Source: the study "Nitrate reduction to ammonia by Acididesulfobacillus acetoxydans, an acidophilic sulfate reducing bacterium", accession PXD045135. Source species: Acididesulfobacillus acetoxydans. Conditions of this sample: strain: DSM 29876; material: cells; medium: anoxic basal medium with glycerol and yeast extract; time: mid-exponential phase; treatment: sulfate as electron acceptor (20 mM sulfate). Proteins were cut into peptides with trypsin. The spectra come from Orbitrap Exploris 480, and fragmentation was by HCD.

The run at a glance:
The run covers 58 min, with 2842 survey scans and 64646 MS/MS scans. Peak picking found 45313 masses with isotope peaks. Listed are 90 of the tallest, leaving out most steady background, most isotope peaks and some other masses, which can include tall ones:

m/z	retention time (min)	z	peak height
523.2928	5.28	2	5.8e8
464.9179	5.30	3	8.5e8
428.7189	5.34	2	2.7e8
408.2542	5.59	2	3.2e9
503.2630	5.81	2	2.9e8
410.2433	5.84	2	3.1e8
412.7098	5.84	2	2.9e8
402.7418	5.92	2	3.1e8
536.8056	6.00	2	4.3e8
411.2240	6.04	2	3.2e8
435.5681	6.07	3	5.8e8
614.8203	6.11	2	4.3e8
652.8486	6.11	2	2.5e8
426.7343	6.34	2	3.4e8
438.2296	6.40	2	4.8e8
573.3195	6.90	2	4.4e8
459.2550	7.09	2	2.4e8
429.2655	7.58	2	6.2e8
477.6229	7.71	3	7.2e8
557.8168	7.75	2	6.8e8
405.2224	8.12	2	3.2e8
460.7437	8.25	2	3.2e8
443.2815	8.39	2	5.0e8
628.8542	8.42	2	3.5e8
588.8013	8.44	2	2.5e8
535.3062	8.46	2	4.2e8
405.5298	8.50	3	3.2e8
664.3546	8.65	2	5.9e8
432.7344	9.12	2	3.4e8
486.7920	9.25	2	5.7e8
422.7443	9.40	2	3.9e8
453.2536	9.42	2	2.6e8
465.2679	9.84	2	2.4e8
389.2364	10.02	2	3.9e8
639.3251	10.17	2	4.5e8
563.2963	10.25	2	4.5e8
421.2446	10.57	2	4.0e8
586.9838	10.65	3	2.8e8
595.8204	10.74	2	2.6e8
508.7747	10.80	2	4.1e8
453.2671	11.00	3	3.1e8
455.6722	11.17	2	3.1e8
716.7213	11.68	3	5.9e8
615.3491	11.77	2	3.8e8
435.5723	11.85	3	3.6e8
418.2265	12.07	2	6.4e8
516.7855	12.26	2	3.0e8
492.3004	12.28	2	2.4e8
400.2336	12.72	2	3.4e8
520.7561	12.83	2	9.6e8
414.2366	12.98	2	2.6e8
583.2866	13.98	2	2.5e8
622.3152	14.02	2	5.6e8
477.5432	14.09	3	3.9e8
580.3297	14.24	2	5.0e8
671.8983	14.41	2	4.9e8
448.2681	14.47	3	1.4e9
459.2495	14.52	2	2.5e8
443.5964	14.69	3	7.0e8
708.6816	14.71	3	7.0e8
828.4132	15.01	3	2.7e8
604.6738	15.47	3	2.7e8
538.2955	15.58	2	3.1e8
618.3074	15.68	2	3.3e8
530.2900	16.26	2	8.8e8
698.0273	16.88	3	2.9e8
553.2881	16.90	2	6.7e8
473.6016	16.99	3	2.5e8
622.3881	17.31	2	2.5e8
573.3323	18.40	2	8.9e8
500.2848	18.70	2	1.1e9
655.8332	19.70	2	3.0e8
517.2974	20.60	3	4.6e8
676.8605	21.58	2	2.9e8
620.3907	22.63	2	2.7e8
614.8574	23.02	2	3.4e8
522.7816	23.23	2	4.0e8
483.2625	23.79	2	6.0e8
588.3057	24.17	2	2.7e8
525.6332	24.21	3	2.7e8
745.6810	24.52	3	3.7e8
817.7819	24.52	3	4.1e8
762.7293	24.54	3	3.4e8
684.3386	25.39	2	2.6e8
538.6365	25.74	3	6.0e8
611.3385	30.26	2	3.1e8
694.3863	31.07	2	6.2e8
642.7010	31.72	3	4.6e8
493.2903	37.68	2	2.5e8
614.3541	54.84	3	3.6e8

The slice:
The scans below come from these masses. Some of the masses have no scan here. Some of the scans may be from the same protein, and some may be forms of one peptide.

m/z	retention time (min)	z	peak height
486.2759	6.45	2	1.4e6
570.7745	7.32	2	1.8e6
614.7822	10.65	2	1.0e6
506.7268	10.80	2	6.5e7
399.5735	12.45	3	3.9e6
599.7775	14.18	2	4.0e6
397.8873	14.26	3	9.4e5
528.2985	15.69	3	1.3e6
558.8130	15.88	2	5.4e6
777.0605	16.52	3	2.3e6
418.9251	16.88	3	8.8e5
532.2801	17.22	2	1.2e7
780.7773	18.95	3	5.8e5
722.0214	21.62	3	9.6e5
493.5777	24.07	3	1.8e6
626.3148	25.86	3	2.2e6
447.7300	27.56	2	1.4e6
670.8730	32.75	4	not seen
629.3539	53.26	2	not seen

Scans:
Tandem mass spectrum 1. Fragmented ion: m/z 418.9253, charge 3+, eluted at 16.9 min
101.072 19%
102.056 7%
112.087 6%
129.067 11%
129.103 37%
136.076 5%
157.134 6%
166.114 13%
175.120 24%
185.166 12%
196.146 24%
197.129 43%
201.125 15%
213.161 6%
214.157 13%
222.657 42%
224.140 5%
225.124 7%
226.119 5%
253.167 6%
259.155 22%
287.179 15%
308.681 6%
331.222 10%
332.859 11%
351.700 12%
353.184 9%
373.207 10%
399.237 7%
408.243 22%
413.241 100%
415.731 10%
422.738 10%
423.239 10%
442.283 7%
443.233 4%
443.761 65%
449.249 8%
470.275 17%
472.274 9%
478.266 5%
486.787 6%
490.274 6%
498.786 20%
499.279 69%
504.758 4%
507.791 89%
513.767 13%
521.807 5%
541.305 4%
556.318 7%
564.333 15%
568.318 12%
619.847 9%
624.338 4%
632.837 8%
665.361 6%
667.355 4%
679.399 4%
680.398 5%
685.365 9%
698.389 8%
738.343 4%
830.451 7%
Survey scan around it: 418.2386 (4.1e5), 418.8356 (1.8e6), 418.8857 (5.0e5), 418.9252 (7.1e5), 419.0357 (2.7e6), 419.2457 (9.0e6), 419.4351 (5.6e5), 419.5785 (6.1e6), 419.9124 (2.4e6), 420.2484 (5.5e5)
Top candidate: VLVIGGEGKGLGR (0.70)
Source protein: 23S rRNA (Guanosine-2'-O-)-methyltransferase RlmB (DEACI_0724, A0A8S0Y1X7), if the peptide is right
Peak identities: 102.06: immonium E | 112.09: immonium R-NH3 | 175.12: y1 | 185.17: a2 | 213.16: b2 | 415.73: y9++ | 472.27: y10++ | 521.81: y11++ | 830.45: y9

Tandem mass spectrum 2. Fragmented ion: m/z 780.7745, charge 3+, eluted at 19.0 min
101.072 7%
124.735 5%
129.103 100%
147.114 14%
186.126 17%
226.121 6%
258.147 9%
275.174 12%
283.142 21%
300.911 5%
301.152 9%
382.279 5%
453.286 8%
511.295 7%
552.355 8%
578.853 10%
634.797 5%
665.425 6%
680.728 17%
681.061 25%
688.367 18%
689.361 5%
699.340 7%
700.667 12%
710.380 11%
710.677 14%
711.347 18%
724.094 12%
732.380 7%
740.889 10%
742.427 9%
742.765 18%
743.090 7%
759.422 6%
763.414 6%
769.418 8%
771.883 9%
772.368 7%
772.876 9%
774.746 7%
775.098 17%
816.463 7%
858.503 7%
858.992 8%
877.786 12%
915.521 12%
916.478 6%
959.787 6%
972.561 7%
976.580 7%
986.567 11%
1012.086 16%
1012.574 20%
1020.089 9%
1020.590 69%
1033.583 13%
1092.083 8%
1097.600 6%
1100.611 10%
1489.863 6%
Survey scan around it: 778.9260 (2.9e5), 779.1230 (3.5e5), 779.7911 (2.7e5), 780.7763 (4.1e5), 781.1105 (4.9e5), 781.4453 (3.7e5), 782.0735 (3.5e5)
Top candidate: DGKPLNKVLFQNGLKGEQVQK (0.90)
Source protein: 23S rRNA (Guanosine-2'-O-)-methyltransferase RlmB (DEACI_0724, A0A8S0Y1X7)
Peak identities: 101.07: immonium Q | 129.10: y1-H2O | 147.11: y1 | 258.15: y2-NH3 | 275.17: y2 | 283.14: b3-H2O | 301.15: b3 | 453.29: int KPLN | 511.30: b5 | 552.36: int PLNKV | 680.73: y18+++ | 681.06: y18+++ 13C | 688.37: y6 | 775.10: precursor-NH3+++ | 816.46: y7 | 858.50: y15++ | 915.52: y16++ | 986.57: y9 | 1012.09: y18-NH3++ | 1020.59: y18++ | 1033.58: b19++ | 1097.60: b20++ | 1100.61: y10

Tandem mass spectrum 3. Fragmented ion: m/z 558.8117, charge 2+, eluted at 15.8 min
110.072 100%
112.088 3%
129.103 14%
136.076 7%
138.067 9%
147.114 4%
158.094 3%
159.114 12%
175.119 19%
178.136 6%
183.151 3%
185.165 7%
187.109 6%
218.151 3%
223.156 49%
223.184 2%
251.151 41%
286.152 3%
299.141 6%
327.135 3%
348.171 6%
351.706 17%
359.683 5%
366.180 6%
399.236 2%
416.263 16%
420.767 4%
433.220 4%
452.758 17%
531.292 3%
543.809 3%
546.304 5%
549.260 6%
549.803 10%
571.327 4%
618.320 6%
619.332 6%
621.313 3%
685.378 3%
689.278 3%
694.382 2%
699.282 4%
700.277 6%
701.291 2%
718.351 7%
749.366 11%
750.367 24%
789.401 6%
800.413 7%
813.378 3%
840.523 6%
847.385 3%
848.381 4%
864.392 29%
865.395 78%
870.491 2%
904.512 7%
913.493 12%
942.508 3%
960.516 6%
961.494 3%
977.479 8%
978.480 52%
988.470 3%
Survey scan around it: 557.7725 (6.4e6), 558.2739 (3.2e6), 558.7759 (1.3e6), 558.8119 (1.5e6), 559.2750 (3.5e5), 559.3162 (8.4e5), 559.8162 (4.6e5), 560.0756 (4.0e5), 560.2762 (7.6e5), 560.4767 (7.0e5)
Top candidate: SVLDRISGGGR (0.90)
Source protein: 23S rRNA (Guanosine-2'-O-)-methyltransferase RlmB (DEACI_0724, A0A8S0Y1X7)
Peak identities: 112.09: immonium R-NH3 | 158.09: y1-NH3 | 159.11: a2 | 175.12: y1 | 187.11: b2 | 351.71: y7++ | 433.22: y5 | 546.30: y6 | 549.80: precursor-H2O++ | 571.33: b5 | 685.38: y7-NH3 | 800.41: y8-NH3 | 913.49: y9-NH3 | 942.51: b10
Probable second peptide in the scan: HLDMSDLQR (2+, m/z 557.77): 251.15: b2 | 366.18: b3 | 416.26: y3 | 531.29: y4 | 699.28: b6 | 749.37: y6 | 864.39: y7 | 977.48: y8

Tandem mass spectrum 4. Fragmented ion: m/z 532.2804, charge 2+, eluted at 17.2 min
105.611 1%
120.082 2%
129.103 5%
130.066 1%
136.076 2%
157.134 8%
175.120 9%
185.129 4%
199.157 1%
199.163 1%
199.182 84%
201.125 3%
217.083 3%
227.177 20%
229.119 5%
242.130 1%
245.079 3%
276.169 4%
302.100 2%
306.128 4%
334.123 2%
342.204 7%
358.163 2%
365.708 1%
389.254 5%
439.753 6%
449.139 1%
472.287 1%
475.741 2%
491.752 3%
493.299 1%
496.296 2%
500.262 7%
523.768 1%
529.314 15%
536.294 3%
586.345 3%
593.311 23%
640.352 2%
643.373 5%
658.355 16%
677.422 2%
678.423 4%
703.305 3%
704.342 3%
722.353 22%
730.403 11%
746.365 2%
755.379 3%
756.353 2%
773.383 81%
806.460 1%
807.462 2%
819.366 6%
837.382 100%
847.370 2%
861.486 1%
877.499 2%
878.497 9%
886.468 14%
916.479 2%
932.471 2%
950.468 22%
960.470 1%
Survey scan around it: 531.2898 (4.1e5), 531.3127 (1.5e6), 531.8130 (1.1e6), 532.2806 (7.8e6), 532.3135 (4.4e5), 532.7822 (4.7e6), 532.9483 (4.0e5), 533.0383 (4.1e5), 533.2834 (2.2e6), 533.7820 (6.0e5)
Top candidate: LLDEGM[+15.9949]LTR (0.99)
Source protein: Uncharacterized protein (DEACI_2496, A0A8S0XXK7)
Peak identities: 175.12: y1 | 199.18: a2 | 201.13: int LD-CO | 217.08: int DE-CO | 227.18: b2 | 229.12: int LD | 245.08: int DE | 276.17: y2 | 302.10: int DEG | 342.20: b3 | 358.16: int LDE | 389.25: y3 | 449.14: int DEGM[+15.9949] | 475.74: y8++ | 523.77: precursor-NH3++ | 529.31: y5-CH4SO | 536.29: y4 | 593.31: y5 | 658.36: y6-CH4SO | 704.34: y6-H2O | 722.35: y6 | 773.38: y7-CH4SO | 819.37: y7-H2O | 837.38: y7 | 886.47: y8-CH4SO | 950.47: y8

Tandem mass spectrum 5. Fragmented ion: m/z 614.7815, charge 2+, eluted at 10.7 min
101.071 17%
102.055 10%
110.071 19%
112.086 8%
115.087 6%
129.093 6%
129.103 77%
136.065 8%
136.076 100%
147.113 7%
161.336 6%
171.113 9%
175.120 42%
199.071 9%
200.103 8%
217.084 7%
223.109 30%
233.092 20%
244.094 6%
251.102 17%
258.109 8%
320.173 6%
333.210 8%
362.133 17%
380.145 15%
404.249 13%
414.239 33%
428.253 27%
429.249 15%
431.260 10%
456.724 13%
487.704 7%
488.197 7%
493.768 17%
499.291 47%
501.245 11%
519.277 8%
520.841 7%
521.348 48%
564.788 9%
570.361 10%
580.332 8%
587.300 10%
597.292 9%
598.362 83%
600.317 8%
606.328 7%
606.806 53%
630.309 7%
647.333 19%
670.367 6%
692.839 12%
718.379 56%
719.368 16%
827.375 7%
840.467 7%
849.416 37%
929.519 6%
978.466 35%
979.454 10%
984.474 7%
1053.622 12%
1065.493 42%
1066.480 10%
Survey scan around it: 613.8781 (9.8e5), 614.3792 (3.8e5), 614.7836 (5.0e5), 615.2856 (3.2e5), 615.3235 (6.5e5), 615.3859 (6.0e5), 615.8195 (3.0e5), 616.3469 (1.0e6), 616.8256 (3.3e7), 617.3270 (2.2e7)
Top candidate: YSEMAQDASVK (0.99)
Source protein: Uncharacterized protein (DEACI_2496, A0A8S0XXK7)
Peak identities: 101.07: immonium Q | 102.06: immonium E | 129.10: y1-H2O | 136.08: immonium Y | 147.11: y1 | 223.11: a2 | 233.09: b2-H2O | 251.10: b2 | 333.21: y3 | 362.13: b3-H2O | 380.15: b3 | 404.25: y4 | 519.28: y5 | 630.31: y6-NH3 | 647.33: y6 | 718.38: y7 | 849.42: y8 | 978.47: y9 | 1065.49: y10

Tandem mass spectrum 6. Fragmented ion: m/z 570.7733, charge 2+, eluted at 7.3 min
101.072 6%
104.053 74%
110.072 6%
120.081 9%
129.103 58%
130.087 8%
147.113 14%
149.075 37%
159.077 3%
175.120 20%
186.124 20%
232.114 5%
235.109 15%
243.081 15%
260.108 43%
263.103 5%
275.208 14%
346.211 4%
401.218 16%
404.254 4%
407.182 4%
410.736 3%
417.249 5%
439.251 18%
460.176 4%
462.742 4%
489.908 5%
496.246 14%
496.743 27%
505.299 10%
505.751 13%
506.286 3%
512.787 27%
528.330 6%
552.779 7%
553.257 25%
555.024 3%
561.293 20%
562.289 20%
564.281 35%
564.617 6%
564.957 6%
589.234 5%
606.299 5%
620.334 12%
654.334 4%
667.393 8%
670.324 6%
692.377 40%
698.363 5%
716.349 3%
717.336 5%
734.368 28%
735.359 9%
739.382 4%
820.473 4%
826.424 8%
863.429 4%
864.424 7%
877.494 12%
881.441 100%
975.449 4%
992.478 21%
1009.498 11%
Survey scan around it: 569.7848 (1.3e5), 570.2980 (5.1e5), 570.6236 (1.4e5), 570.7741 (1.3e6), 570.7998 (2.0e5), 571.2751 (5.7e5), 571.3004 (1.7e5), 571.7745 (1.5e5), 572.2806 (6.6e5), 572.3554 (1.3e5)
Top candidate: MQFNDTEKK (0.99)
Source protein: Uncharacterized protein (DEACI_2496, A0A8S0XXK7)
Peak identities: 101.07: immonium Q | 104.05: immonium M | 120.08: immonium F | 129.10: y1-H2O | 130.09: y1-NH3 | 147.11: y1 | 232.11: a2 | 243.08: b2-NH3 | 260.11: b2 | 275.21: y2 | 404.25: y3 | 407.18: b3 | 496.25: y8-H2O++ | 496.74: y8-NH3++ | 505.30: y4 | 620.33: y5 | 716.35: y6-H2O | 717.34: y6-NH3 | 734.37: y6 | 863.43: y7-H2O | 864.42: y7-NH3 | 881.44: y7 | 992.48: y8-NH3 | 1009.50: y8

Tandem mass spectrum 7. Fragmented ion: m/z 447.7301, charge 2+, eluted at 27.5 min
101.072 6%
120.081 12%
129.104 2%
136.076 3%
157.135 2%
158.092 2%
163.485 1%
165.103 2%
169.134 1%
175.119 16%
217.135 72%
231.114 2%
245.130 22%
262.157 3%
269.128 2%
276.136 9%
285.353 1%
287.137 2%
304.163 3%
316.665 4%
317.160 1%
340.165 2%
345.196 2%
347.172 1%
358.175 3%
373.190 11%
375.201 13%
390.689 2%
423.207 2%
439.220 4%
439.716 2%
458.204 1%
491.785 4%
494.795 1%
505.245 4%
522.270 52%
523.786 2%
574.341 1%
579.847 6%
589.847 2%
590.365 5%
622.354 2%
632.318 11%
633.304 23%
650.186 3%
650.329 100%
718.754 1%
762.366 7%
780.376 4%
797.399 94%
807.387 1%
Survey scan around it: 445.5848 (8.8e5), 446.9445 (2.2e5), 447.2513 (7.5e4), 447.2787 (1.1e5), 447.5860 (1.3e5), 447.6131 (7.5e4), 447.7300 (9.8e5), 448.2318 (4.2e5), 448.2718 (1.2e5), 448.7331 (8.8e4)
Top candidate: PFQFAER (0.99)
Source protein: 23S rRNA (Guanosine-2'-O-)-methyltransferase RlmB (DEACI_0724, A0A8S0Y1X7)
Peak identities: 101.07: immonium Q | 120.08: immonium F | 158.09: y1-NH3 | 175.12: y1 | 217.14: a2 | 245.13: b2 | 276.14: int FQ | 287.14: y2-NH3 | 304.16: y2 | 316.67: y5-H2O++ | 345.20: a3 | 347.17: int QFA | 358.18: y3-NH3 | 373.19: b3 | 375.20: y3 | 390.69: y6-NH3++ | 423.21: int FQF | 439.22: precursor-NH3++ | 505.25: y4-NH3 | 522.27: y4 | 632.32: y5-H2O | 633.30: y5-NH3 | 650.33: y5 | 780.38: y6-NH3 | 797.40: y6

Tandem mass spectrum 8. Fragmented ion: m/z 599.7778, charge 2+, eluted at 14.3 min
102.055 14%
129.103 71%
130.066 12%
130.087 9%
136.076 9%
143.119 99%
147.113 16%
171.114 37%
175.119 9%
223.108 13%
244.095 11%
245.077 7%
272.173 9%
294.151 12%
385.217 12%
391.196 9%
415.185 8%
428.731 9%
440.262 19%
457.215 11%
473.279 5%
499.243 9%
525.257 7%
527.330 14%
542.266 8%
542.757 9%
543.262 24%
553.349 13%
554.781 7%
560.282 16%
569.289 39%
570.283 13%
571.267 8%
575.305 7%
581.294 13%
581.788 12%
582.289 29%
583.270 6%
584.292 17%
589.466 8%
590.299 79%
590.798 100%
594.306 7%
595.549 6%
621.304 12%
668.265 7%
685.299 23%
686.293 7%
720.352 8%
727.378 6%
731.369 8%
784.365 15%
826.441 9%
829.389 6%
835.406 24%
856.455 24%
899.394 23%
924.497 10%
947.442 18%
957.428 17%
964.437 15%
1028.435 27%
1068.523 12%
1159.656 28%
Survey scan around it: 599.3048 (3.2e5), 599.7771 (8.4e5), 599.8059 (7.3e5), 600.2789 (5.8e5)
Top candidate: GLEDVNNYM[+15.9949]K (0.99)
Source protein: Uncharacterized protein (DEACI_2496, A0A8S0XXK7)
Peak identities: 102.06: immonium E | 129.10: y1-H2O | 130.09: y1-NH3 | 136.08: immonium Y | 143.12: a2 | 147.11: y1 | 171.11: b2 | 294.15: y2 | 415.19: b4 | 457.22: y3 | 571.27: y9++ | 621.30: y5-CH4SO | 668.27: y5-NH3 | 685.30: y5 | 784.37: y6 | 899.39: y7 | 964.44: y8-CH4SO | 1028.44: y8

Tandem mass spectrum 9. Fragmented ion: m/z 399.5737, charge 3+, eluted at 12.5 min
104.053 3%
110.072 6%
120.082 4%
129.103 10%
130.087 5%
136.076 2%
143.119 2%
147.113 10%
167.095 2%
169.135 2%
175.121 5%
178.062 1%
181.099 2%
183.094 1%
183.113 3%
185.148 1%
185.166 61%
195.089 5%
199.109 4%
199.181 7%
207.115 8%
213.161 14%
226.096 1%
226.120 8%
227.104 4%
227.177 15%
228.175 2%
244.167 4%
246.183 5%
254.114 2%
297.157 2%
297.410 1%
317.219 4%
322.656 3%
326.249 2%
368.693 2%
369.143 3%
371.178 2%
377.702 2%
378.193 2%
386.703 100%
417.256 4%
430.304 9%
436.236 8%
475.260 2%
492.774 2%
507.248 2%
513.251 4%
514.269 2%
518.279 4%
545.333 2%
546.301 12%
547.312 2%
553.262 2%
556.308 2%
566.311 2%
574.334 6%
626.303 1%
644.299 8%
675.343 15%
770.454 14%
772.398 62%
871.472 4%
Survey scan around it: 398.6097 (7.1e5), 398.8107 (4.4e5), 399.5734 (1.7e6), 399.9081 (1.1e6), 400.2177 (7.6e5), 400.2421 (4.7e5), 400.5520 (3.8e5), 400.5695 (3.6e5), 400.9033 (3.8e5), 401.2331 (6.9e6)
Top candidate: VILVPEENRK (0.99)
Source protein: Lon protease (lon, A0A8S0WDQ5)
Peak identities: 129.10: y1-H2O | 130.09: y1-NH3 | 147.11: y1 | 185.17: a2 | 199.11: int PE-CO | 199.18: int IL-CO | 213.16: b2 | 227.10: int PE | 227.18: int IL | 326.25: b3 | 377.70: y6-H2O++ | 378.19: y6-NH3++ | 386.70: y6++ | 417.26: y3 | 436.24: y7++ | 492.77: y8++ | 546.30: y4 | 675.34: y5 | 772.40: y6 | 871.47: y7

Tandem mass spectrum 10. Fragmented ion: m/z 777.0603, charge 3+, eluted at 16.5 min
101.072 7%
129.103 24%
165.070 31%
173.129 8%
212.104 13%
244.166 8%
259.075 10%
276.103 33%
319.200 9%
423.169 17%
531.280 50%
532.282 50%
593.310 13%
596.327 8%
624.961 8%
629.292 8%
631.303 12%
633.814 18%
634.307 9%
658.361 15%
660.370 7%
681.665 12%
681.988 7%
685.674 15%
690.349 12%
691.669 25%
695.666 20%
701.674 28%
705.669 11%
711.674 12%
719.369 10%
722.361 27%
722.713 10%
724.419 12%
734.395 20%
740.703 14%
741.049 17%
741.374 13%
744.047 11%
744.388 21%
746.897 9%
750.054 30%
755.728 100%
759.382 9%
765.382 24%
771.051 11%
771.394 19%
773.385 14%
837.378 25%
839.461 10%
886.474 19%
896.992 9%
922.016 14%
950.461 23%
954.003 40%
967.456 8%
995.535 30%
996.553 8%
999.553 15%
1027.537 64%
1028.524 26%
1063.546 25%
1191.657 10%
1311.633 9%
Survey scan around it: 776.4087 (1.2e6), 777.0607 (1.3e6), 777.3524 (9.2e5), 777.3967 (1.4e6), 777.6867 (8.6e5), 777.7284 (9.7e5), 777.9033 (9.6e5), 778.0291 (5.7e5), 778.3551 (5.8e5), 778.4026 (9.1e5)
Against scan 4, this peptide measures about 1265.61 Da heavier. The peaks in common include scan 4's y5, y6, y7 and y8.
Top candidate: M[+15.9949]QFNDTEKKKLLDEGM[+15.9949]LTR (0.99)
Source protein: Uncharacterized protein (DEACI_2496, A0A8S0XXK7)
Peak identities: 101.07: immonium Q | 212.10: b2-CH4SO | 259.08: b2-NH3 | 276.10: b2 | 423.17: b3 | 532.28: y9++ | 593.31: y5 | 596.33: y10++ | 633.81: b10++ | 660.37: y11++ | 690.35: b11++ | 722.36: y6 | 724.42: y12++ | 746.90: b12++ | 755.73: precursor-CH4SO+++ | 771.05: precursor-H2O+++ | 771.39: precursor-NH3+++ | 773.39: y7-CH4SO | 837.38: y7 | 839.46: y14++ | 896.99: y15++ | 950.46: y8 | 954.00: y16++ | 995.54: y17-CH4SO++ | 999.55: y9-CH4SO | 1027.54: y17++ | 1063.55: y9 | 1191.66: y10

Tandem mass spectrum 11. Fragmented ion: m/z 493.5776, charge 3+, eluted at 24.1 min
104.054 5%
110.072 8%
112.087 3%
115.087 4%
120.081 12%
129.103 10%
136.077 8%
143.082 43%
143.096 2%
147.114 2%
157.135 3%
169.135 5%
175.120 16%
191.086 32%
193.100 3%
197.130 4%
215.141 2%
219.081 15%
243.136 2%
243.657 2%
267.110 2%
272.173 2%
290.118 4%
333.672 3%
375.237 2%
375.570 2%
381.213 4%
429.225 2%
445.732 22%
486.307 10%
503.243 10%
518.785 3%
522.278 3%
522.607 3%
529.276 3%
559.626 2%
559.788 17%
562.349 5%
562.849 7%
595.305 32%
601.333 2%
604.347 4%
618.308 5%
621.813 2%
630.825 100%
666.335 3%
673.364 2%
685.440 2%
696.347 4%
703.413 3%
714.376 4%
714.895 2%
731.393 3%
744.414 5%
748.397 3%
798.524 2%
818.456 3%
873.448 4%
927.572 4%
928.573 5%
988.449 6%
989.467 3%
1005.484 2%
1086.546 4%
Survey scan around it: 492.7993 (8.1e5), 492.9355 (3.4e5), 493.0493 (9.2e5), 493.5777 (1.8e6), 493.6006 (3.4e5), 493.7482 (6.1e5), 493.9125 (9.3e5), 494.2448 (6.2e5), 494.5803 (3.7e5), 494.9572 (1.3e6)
Top candidate: SMAAIDEAMLRDR (0.99)
Source protein: Lon protease (lon, A0A8S0WDQ5)
Peak identities: 104.05: immonium M | 112.09: immonium R-NH3 | 115.09: int AA-CO | 143.08: int AA | 175.12: y1 | 191.09: a2 | 219.08: b2 | 290.12: b3 | 381.21: y6++ | 429.23: y3-NH3 | 445.73: y7++ | 503.24: y8++ | 559.79: y9++ | 595.31: y10++ | 630.83: y11++ | 696.35: y12++ | 988.45: y8-NH3 | 1005.48: y8
Probable second peptide in the scan: KIGTFGVAAPVEIARPITK (4+, m/z 492.80): 147.11: y1 | 604.35: b6 | 685.44: y6 | 703.41: b7 | 798.52: y7 | 927.57: y8

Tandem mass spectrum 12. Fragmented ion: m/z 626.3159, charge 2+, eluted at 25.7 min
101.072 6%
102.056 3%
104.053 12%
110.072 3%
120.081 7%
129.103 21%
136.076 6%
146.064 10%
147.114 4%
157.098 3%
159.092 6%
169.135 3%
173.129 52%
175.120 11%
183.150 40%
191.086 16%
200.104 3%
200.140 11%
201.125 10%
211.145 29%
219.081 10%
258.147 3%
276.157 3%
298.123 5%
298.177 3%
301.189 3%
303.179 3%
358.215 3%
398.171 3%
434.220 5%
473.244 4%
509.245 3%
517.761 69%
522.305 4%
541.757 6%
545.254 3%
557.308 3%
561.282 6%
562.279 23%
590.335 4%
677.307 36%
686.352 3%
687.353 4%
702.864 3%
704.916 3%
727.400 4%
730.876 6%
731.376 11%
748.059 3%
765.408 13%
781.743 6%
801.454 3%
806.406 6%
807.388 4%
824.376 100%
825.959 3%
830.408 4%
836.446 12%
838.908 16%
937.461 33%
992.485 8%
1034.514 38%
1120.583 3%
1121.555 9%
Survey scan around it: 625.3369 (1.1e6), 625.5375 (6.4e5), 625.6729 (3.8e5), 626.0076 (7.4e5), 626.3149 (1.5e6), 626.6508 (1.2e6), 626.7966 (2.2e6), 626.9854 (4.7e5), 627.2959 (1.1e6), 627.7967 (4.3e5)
Top candidate: ESAQAGWTFVR (0.90)
Source protein: Lon protease (lon, A0A8S0WDQ5)
Peak identities: 101.07: immonium Q | 102.06: a1 | 120.08: immonium F | 159.09: immonium W | 175.12: y1 | 398.17: b4-H2O | 522.31: y4 | 765.41: y6 | 836.45: y7

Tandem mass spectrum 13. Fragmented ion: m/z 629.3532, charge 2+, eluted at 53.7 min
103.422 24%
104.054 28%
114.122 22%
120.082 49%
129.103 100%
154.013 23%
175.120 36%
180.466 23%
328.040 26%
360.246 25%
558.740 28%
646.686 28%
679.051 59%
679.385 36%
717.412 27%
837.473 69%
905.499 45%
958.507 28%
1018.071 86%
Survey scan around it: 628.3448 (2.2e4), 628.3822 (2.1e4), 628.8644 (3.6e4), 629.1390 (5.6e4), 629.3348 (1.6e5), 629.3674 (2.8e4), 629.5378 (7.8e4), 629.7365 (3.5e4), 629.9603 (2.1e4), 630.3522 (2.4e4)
Top candidate: no reliable match

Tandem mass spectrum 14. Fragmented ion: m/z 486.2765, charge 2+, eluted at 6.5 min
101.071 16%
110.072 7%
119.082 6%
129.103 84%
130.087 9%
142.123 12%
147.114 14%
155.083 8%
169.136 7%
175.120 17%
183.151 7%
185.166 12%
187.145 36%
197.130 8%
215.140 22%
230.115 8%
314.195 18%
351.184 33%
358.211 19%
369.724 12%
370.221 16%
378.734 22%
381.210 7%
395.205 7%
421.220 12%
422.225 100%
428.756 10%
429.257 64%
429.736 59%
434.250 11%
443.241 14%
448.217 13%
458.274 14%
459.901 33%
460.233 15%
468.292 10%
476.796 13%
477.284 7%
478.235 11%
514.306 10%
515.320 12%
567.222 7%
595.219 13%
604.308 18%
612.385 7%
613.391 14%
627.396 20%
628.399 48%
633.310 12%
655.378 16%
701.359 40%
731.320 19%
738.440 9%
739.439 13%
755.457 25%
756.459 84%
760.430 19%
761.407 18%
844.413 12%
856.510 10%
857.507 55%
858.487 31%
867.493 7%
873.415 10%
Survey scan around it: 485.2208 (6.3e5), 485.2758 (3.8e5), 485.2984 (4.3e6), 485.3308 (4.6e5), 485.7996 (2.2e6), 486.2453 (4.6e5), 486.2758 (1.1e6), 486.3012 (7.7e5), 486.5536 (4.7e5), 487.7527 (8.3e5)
Top candidate: LPKEVEEK (0.90)
Source protein: Lon protease (lon, A0A8S0WDQ5)
Peak identities: 129.10: y1-H2O | 130.09: y1-NH3 | 147.11: y1 | 183.15: a2 | 381.21: y6++ | 421.22: y7-NH3++ | 429.74: y7++ | 468.29: b4 | 633.31: y5 | 761.41: y6
Probable second peptide in the scan: LTQLRPGGK (2+, m/z 485.30): 215.14: b2 | 358.21: y4 | 612.39: b5 | 627.40: y6 | 755.46: y7 | 856.51: y8

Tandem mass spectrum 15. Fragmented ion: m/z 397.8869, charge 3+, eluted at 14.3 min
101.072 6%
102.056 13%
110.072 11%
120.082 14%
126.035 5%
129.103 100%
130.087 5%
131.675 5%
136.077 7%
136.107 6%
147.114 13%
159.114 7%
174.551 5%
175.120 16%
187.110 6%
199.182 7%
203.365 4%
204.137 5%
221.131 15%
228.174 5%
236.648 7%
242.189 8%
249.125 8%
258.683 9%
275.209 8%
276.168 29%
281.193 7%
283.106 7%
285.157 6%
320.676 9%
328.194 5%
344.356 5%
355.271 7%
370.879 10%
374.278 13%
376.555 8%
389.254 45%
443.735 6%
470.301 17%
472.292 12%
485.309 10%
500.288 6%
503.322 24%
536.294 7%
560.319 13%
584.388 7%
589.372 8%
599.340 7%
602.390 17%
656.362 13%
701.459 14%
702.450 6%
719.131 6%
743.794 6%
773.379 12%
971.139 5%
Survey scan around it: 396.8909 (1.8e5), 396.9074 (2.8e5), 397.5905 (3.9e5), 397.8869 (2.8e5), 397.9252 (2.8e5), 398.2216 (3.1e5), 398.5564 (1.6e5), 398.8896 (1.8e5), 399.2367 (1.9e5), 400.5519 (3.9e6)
Relative to scan 4, the neutral mass is about 128.09 Da heavier. The peaks in common include that scan's y1, y2, y3 and y4. Shifted by that mass: that scan's b2 to 355.27 (b3 here), b3 to 470.30 (b4 here).
Top candidate: KLLDEGM[+15.9949]LTR (0.99)
Source protein: Uncharacterized protein (DEACI_2496, A0A8S0XXK7)
Peak identities: 102.06: immonium E | 175.12: y1 | 242.19: b2 | 276.17: y2 | 355.27: b3 | 376.56: precursor-CH4SO+++ | 389.25: y3 | 470.30: b4 | 472.29: y4-CH4SO | 536.29: y4 | 599.34: b5 | 656.36: b6 | 773.38: y7-CH4SO
Probable second peptide in the scan: IKTFVVEVKK (3+, m/z 397.59): 147.11: y1 | 275.21: y2 | 374.28: y3 | 503.32: y4 | 589.37: b5 | 602.39: y5 | 701.46: y6

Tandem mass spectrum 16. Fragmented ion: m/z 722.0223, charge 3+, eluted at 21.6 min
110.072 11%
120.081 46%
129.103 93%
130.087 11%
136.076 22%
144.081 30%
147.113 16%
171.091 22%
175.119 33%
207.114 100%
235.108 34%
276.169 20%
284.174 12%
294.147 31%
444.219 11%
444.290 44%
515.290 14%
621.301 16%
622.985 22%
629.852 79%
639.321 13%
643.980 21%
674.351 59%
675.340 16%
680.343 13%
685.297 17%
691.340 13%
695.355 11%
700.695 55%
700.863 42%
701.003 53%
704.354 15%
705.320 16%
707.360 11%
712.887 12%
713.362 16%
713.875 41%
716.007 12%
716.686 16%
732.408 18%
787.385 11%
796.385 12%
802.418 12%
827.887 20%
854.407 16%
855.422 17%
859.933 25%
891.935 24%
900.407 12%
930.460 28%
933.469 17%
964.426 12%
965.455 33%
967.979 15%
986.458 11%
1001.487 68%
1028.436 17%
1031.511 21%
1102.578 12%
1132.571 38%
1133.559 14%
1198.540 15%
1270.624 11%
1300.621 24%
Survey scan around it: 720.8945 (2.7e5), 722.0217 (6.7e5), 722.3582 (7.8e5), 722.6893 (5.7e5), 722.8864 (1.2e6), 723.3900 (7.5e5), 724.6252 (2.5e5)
Compared with scan 8, this peptide measures about 965.50 Da heavier. Shared peaks include scan 8's y1, y2, y5 and y8.
Top candidate: SFFKEQAKGLEDVNNYM[+15.9949]K (0.99)
Source protein: Uncharacterized protein (DEACI_2496, A0A8S0XXK7)
Peak identities: 120.08: immonium F | 129.10: y1-H2O | 130.09: y1-NH3 | 136.08: immonium Y | 147.11: y1 | 207.11: a2 | 235.11: b2 | 294.15: y2 | 621.30: b5-H2O | 639.32: b5 | 643.98: y16+++ | 685.30: y5 | 716.01: precursor-H2O+++ | 827.89: y14++ | 854.41: b15++ | 859.93: y15-CH4SO++ | 891.94: y15++ | 933.47: y16-CH4SO++ | 965.46: y16++ | 1028.44: y8 | 1198.54: y10

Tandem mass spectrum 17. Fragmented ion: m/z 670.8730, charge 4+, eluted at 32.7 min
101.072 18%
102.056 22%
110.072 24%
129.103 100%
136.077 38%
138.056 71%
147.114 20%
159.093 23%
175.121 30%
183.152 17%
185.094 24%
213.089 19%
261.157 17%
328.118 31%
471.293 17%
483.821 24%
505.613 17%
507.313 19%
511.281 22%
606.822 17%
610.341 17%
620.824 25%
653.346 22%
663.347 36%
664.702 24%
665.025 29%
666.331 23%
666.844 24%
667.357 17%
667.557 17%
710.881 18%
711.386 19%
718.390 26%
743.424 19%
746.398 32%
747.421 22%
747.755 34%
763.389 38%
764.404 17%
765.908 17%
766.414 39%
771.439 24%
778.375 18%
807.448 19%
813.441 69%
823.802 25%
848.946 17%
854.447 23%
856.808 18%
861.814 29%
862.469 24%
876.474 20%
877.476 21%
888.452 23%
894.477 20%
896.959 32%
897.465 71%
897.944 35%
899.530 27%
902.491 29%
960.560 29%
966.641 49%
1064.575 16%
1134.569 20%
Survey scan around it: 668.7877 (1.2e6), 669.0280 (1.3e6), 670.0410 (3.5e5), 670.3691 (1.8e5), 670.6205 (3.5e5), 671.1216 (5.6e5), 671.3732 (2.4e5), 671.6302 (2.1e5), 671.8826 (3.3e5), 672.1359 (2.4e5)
Top candidate: PDDIIYGRNPVWEILKDGKPLNK (0.99)
Source protein: 23S rRNA (Guanosine-2'-O-)-methyltransferase RlmB (DEACI_0724, A0A8S0Y1X7)
Peak identities: 102.06: immonium E | 129.10: y1-H2O | 136.08: immonium Y | 147.11: y1 | 159.09: immonium W | 185.09: a2 | 213.09: b2 | 261.16: y2 | 328.12: b3 | 471.29: y4 | 620.82: b11++ | 747.42: y19+++ | 747.76: y19+++ 13C | 771.44: y7 | 778.38: b13++ | 807.45: b21+++ | 861.81: y22+++ | 899.53: y8

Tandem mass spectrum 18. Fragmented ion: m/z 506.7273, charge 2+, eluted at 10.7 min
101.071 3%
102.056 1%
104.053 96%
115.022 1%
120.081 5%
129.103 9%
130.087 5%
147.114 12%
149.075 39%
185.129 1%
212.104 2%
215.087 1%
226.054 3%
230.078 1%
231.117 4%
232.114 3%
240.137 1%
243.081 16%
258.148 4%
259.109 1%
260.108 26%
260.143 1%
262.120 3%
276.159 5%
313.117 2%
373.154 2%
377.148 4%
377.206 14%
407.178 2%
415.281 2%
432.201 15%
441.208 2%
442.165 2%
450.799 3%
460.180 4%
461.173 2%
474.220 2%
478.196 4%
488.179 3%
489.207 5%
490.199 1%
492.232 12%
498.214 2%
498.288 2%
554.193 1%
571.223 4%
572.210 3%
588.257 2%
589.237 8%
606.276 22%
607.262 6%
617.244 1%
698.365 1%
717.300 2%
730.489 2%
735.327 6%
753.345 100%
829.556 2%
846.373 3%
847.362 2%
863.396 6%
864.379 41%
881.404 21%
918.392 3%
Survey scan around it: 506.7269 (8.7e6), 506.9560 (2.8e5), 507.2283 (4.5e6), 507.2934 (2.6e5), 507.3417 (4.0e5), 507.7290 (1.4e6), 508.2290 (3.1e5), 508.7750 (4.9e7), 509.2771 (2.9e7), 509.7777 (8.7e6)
Compared with scan 6, the neutral mass is about 128.09 Da lighter. Recurring here: scan 6's b2, b3 and y1. Moved by the same mass: that scan's y3 to 276.16 (y2 here), y4 to 377.21 (y3 here), y5 to 492.23 (y4 here), y6 to 606.28 (y5 here), y7 to 753.35 (y6 here).
Top candidate: MQFNDTEK (0.99)
Source protein: Uncharacterized protein (DEACI_2496, A0A8S0XXK7)
Peak identities: 101.07: immonium Q | 102.06: immonium E | 104.05: immonium M | 120.08: immonium F | 129.10: y1-H2O | 130.09: y1-NH3 | 147.11: y1 | 230.08: int ND | 232.11: a2 | 243.08: b2-NH3 | 258.15: y2-H2O | 260.11: b2 | 262.12: int FN | 276.16: y2 | 377.15: int FND | 377.21: y3 | 407.18: b3 | 432.20: y7-H2O++ | 441.21: y7++ | 474.22: y4-H2O | 478.20: int FNDT | 492.23: y4 | 498.21: precursor-NH3++ | 606.28: y5 | 753.35: y6 | 863.40: y7-H2O | 864.38: y7-NH3 | 881.40: y7

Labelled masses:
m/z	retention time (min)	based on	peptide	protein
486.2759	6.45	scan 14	LPKEVEEK	lon
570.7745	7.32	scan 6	MQFNDTEKK	Uncharacterized protein (A0A8S0XXK7)
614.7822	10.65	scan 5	YSEMAQDASVK	Uncharacterized protein (A0A8S0XXK7)
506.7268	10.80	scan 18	MQFNDTEK	Uncharacterized protein (A0A8S0XXK7)
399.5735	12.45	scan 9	VILVPEENRK	lon
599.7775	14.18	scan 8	GLEDVNNYM[+15.9949]K	Uncharacterized protein (A0A8S0XXK7)
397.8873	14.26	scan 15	KLLDEGM[+15.9949]LTR	Uncharacterized protein (A0A8S0XXK7)
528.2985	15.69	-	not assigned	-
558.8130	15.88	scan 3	SVLDRISGGGR	23S rRNA (Guanosine-2'-O-)-methyltransferase RlmB (A0A8S0Y1X7)
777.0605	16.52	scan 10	M[+15.9949]QFNDTEKKKLLDEGM[+15.9949]LTR	Uncharacterized protein (A0A8S0XXK7)
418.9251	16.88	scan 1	VLVIGGEGKGLGR (uncertain)	23S rRNA (Guanosine-2'-O-)-methyltransferase RlmB (A0A8S0Y1X7), if the peptide is right
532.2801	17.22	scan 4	LLDEGM[+15.9949]LTR	Uncharacterized protein (A0A8S0XXK7)
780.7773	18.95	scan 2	DGKPLNKVLFQNGLKGEQVQK	23S rRNA (Guanosine-2'-O-)-methyltransferase RlmB (A0A8S0Y1X7)
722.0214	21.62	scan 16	SFFKEQAKGLEDVNNYM[+15.9949]K	Uncharacterized protein (A0A8S0XXK7)
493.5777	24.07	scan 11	SMAAIDEAMLRDR	lon
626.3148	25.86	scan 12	ESAQAGWTFVR	lon
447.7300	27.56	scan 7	PFQFAER	23S rRNA (Guanosine-2'-O-)-methyltransferase RlmB (A0A8S0Y1X7)
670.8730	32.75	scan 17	PDDIIYGRNPVWEILKDGKPLNK	23S rRNA (Guanosine-2'-O-)-methyltransferase RlmB (A0A8S0Y1X7)
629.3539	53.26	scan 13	not assigned	-

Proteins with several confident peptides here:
- Scans 2, 3, 7 and 17: 4 peptides of 23S rRNA (Guanosine-2'-O-)-methyltransferase RlmB (DEACI_0724, A0A8S0Y1X7). These scans cover residues 2-38 and 49-66 of its 246 residues. Scan 1 may belong here too.
- Scans 4, 5, 6, 8, 10, 15, 16 and 18: 8 peptides of Uncharacterized protein (DEACI_2496, A0A8S0XXK7). These scans cover residues 1-19 and 34-62 of its 69 residues.
- Scans 9, 11, 12 and 14: 4 peptides of Lon protease (lon, A0A8S0WDQ5). These scans cover residues 32-44, 260-267, 633-643 and 730-739 of its 804 residues.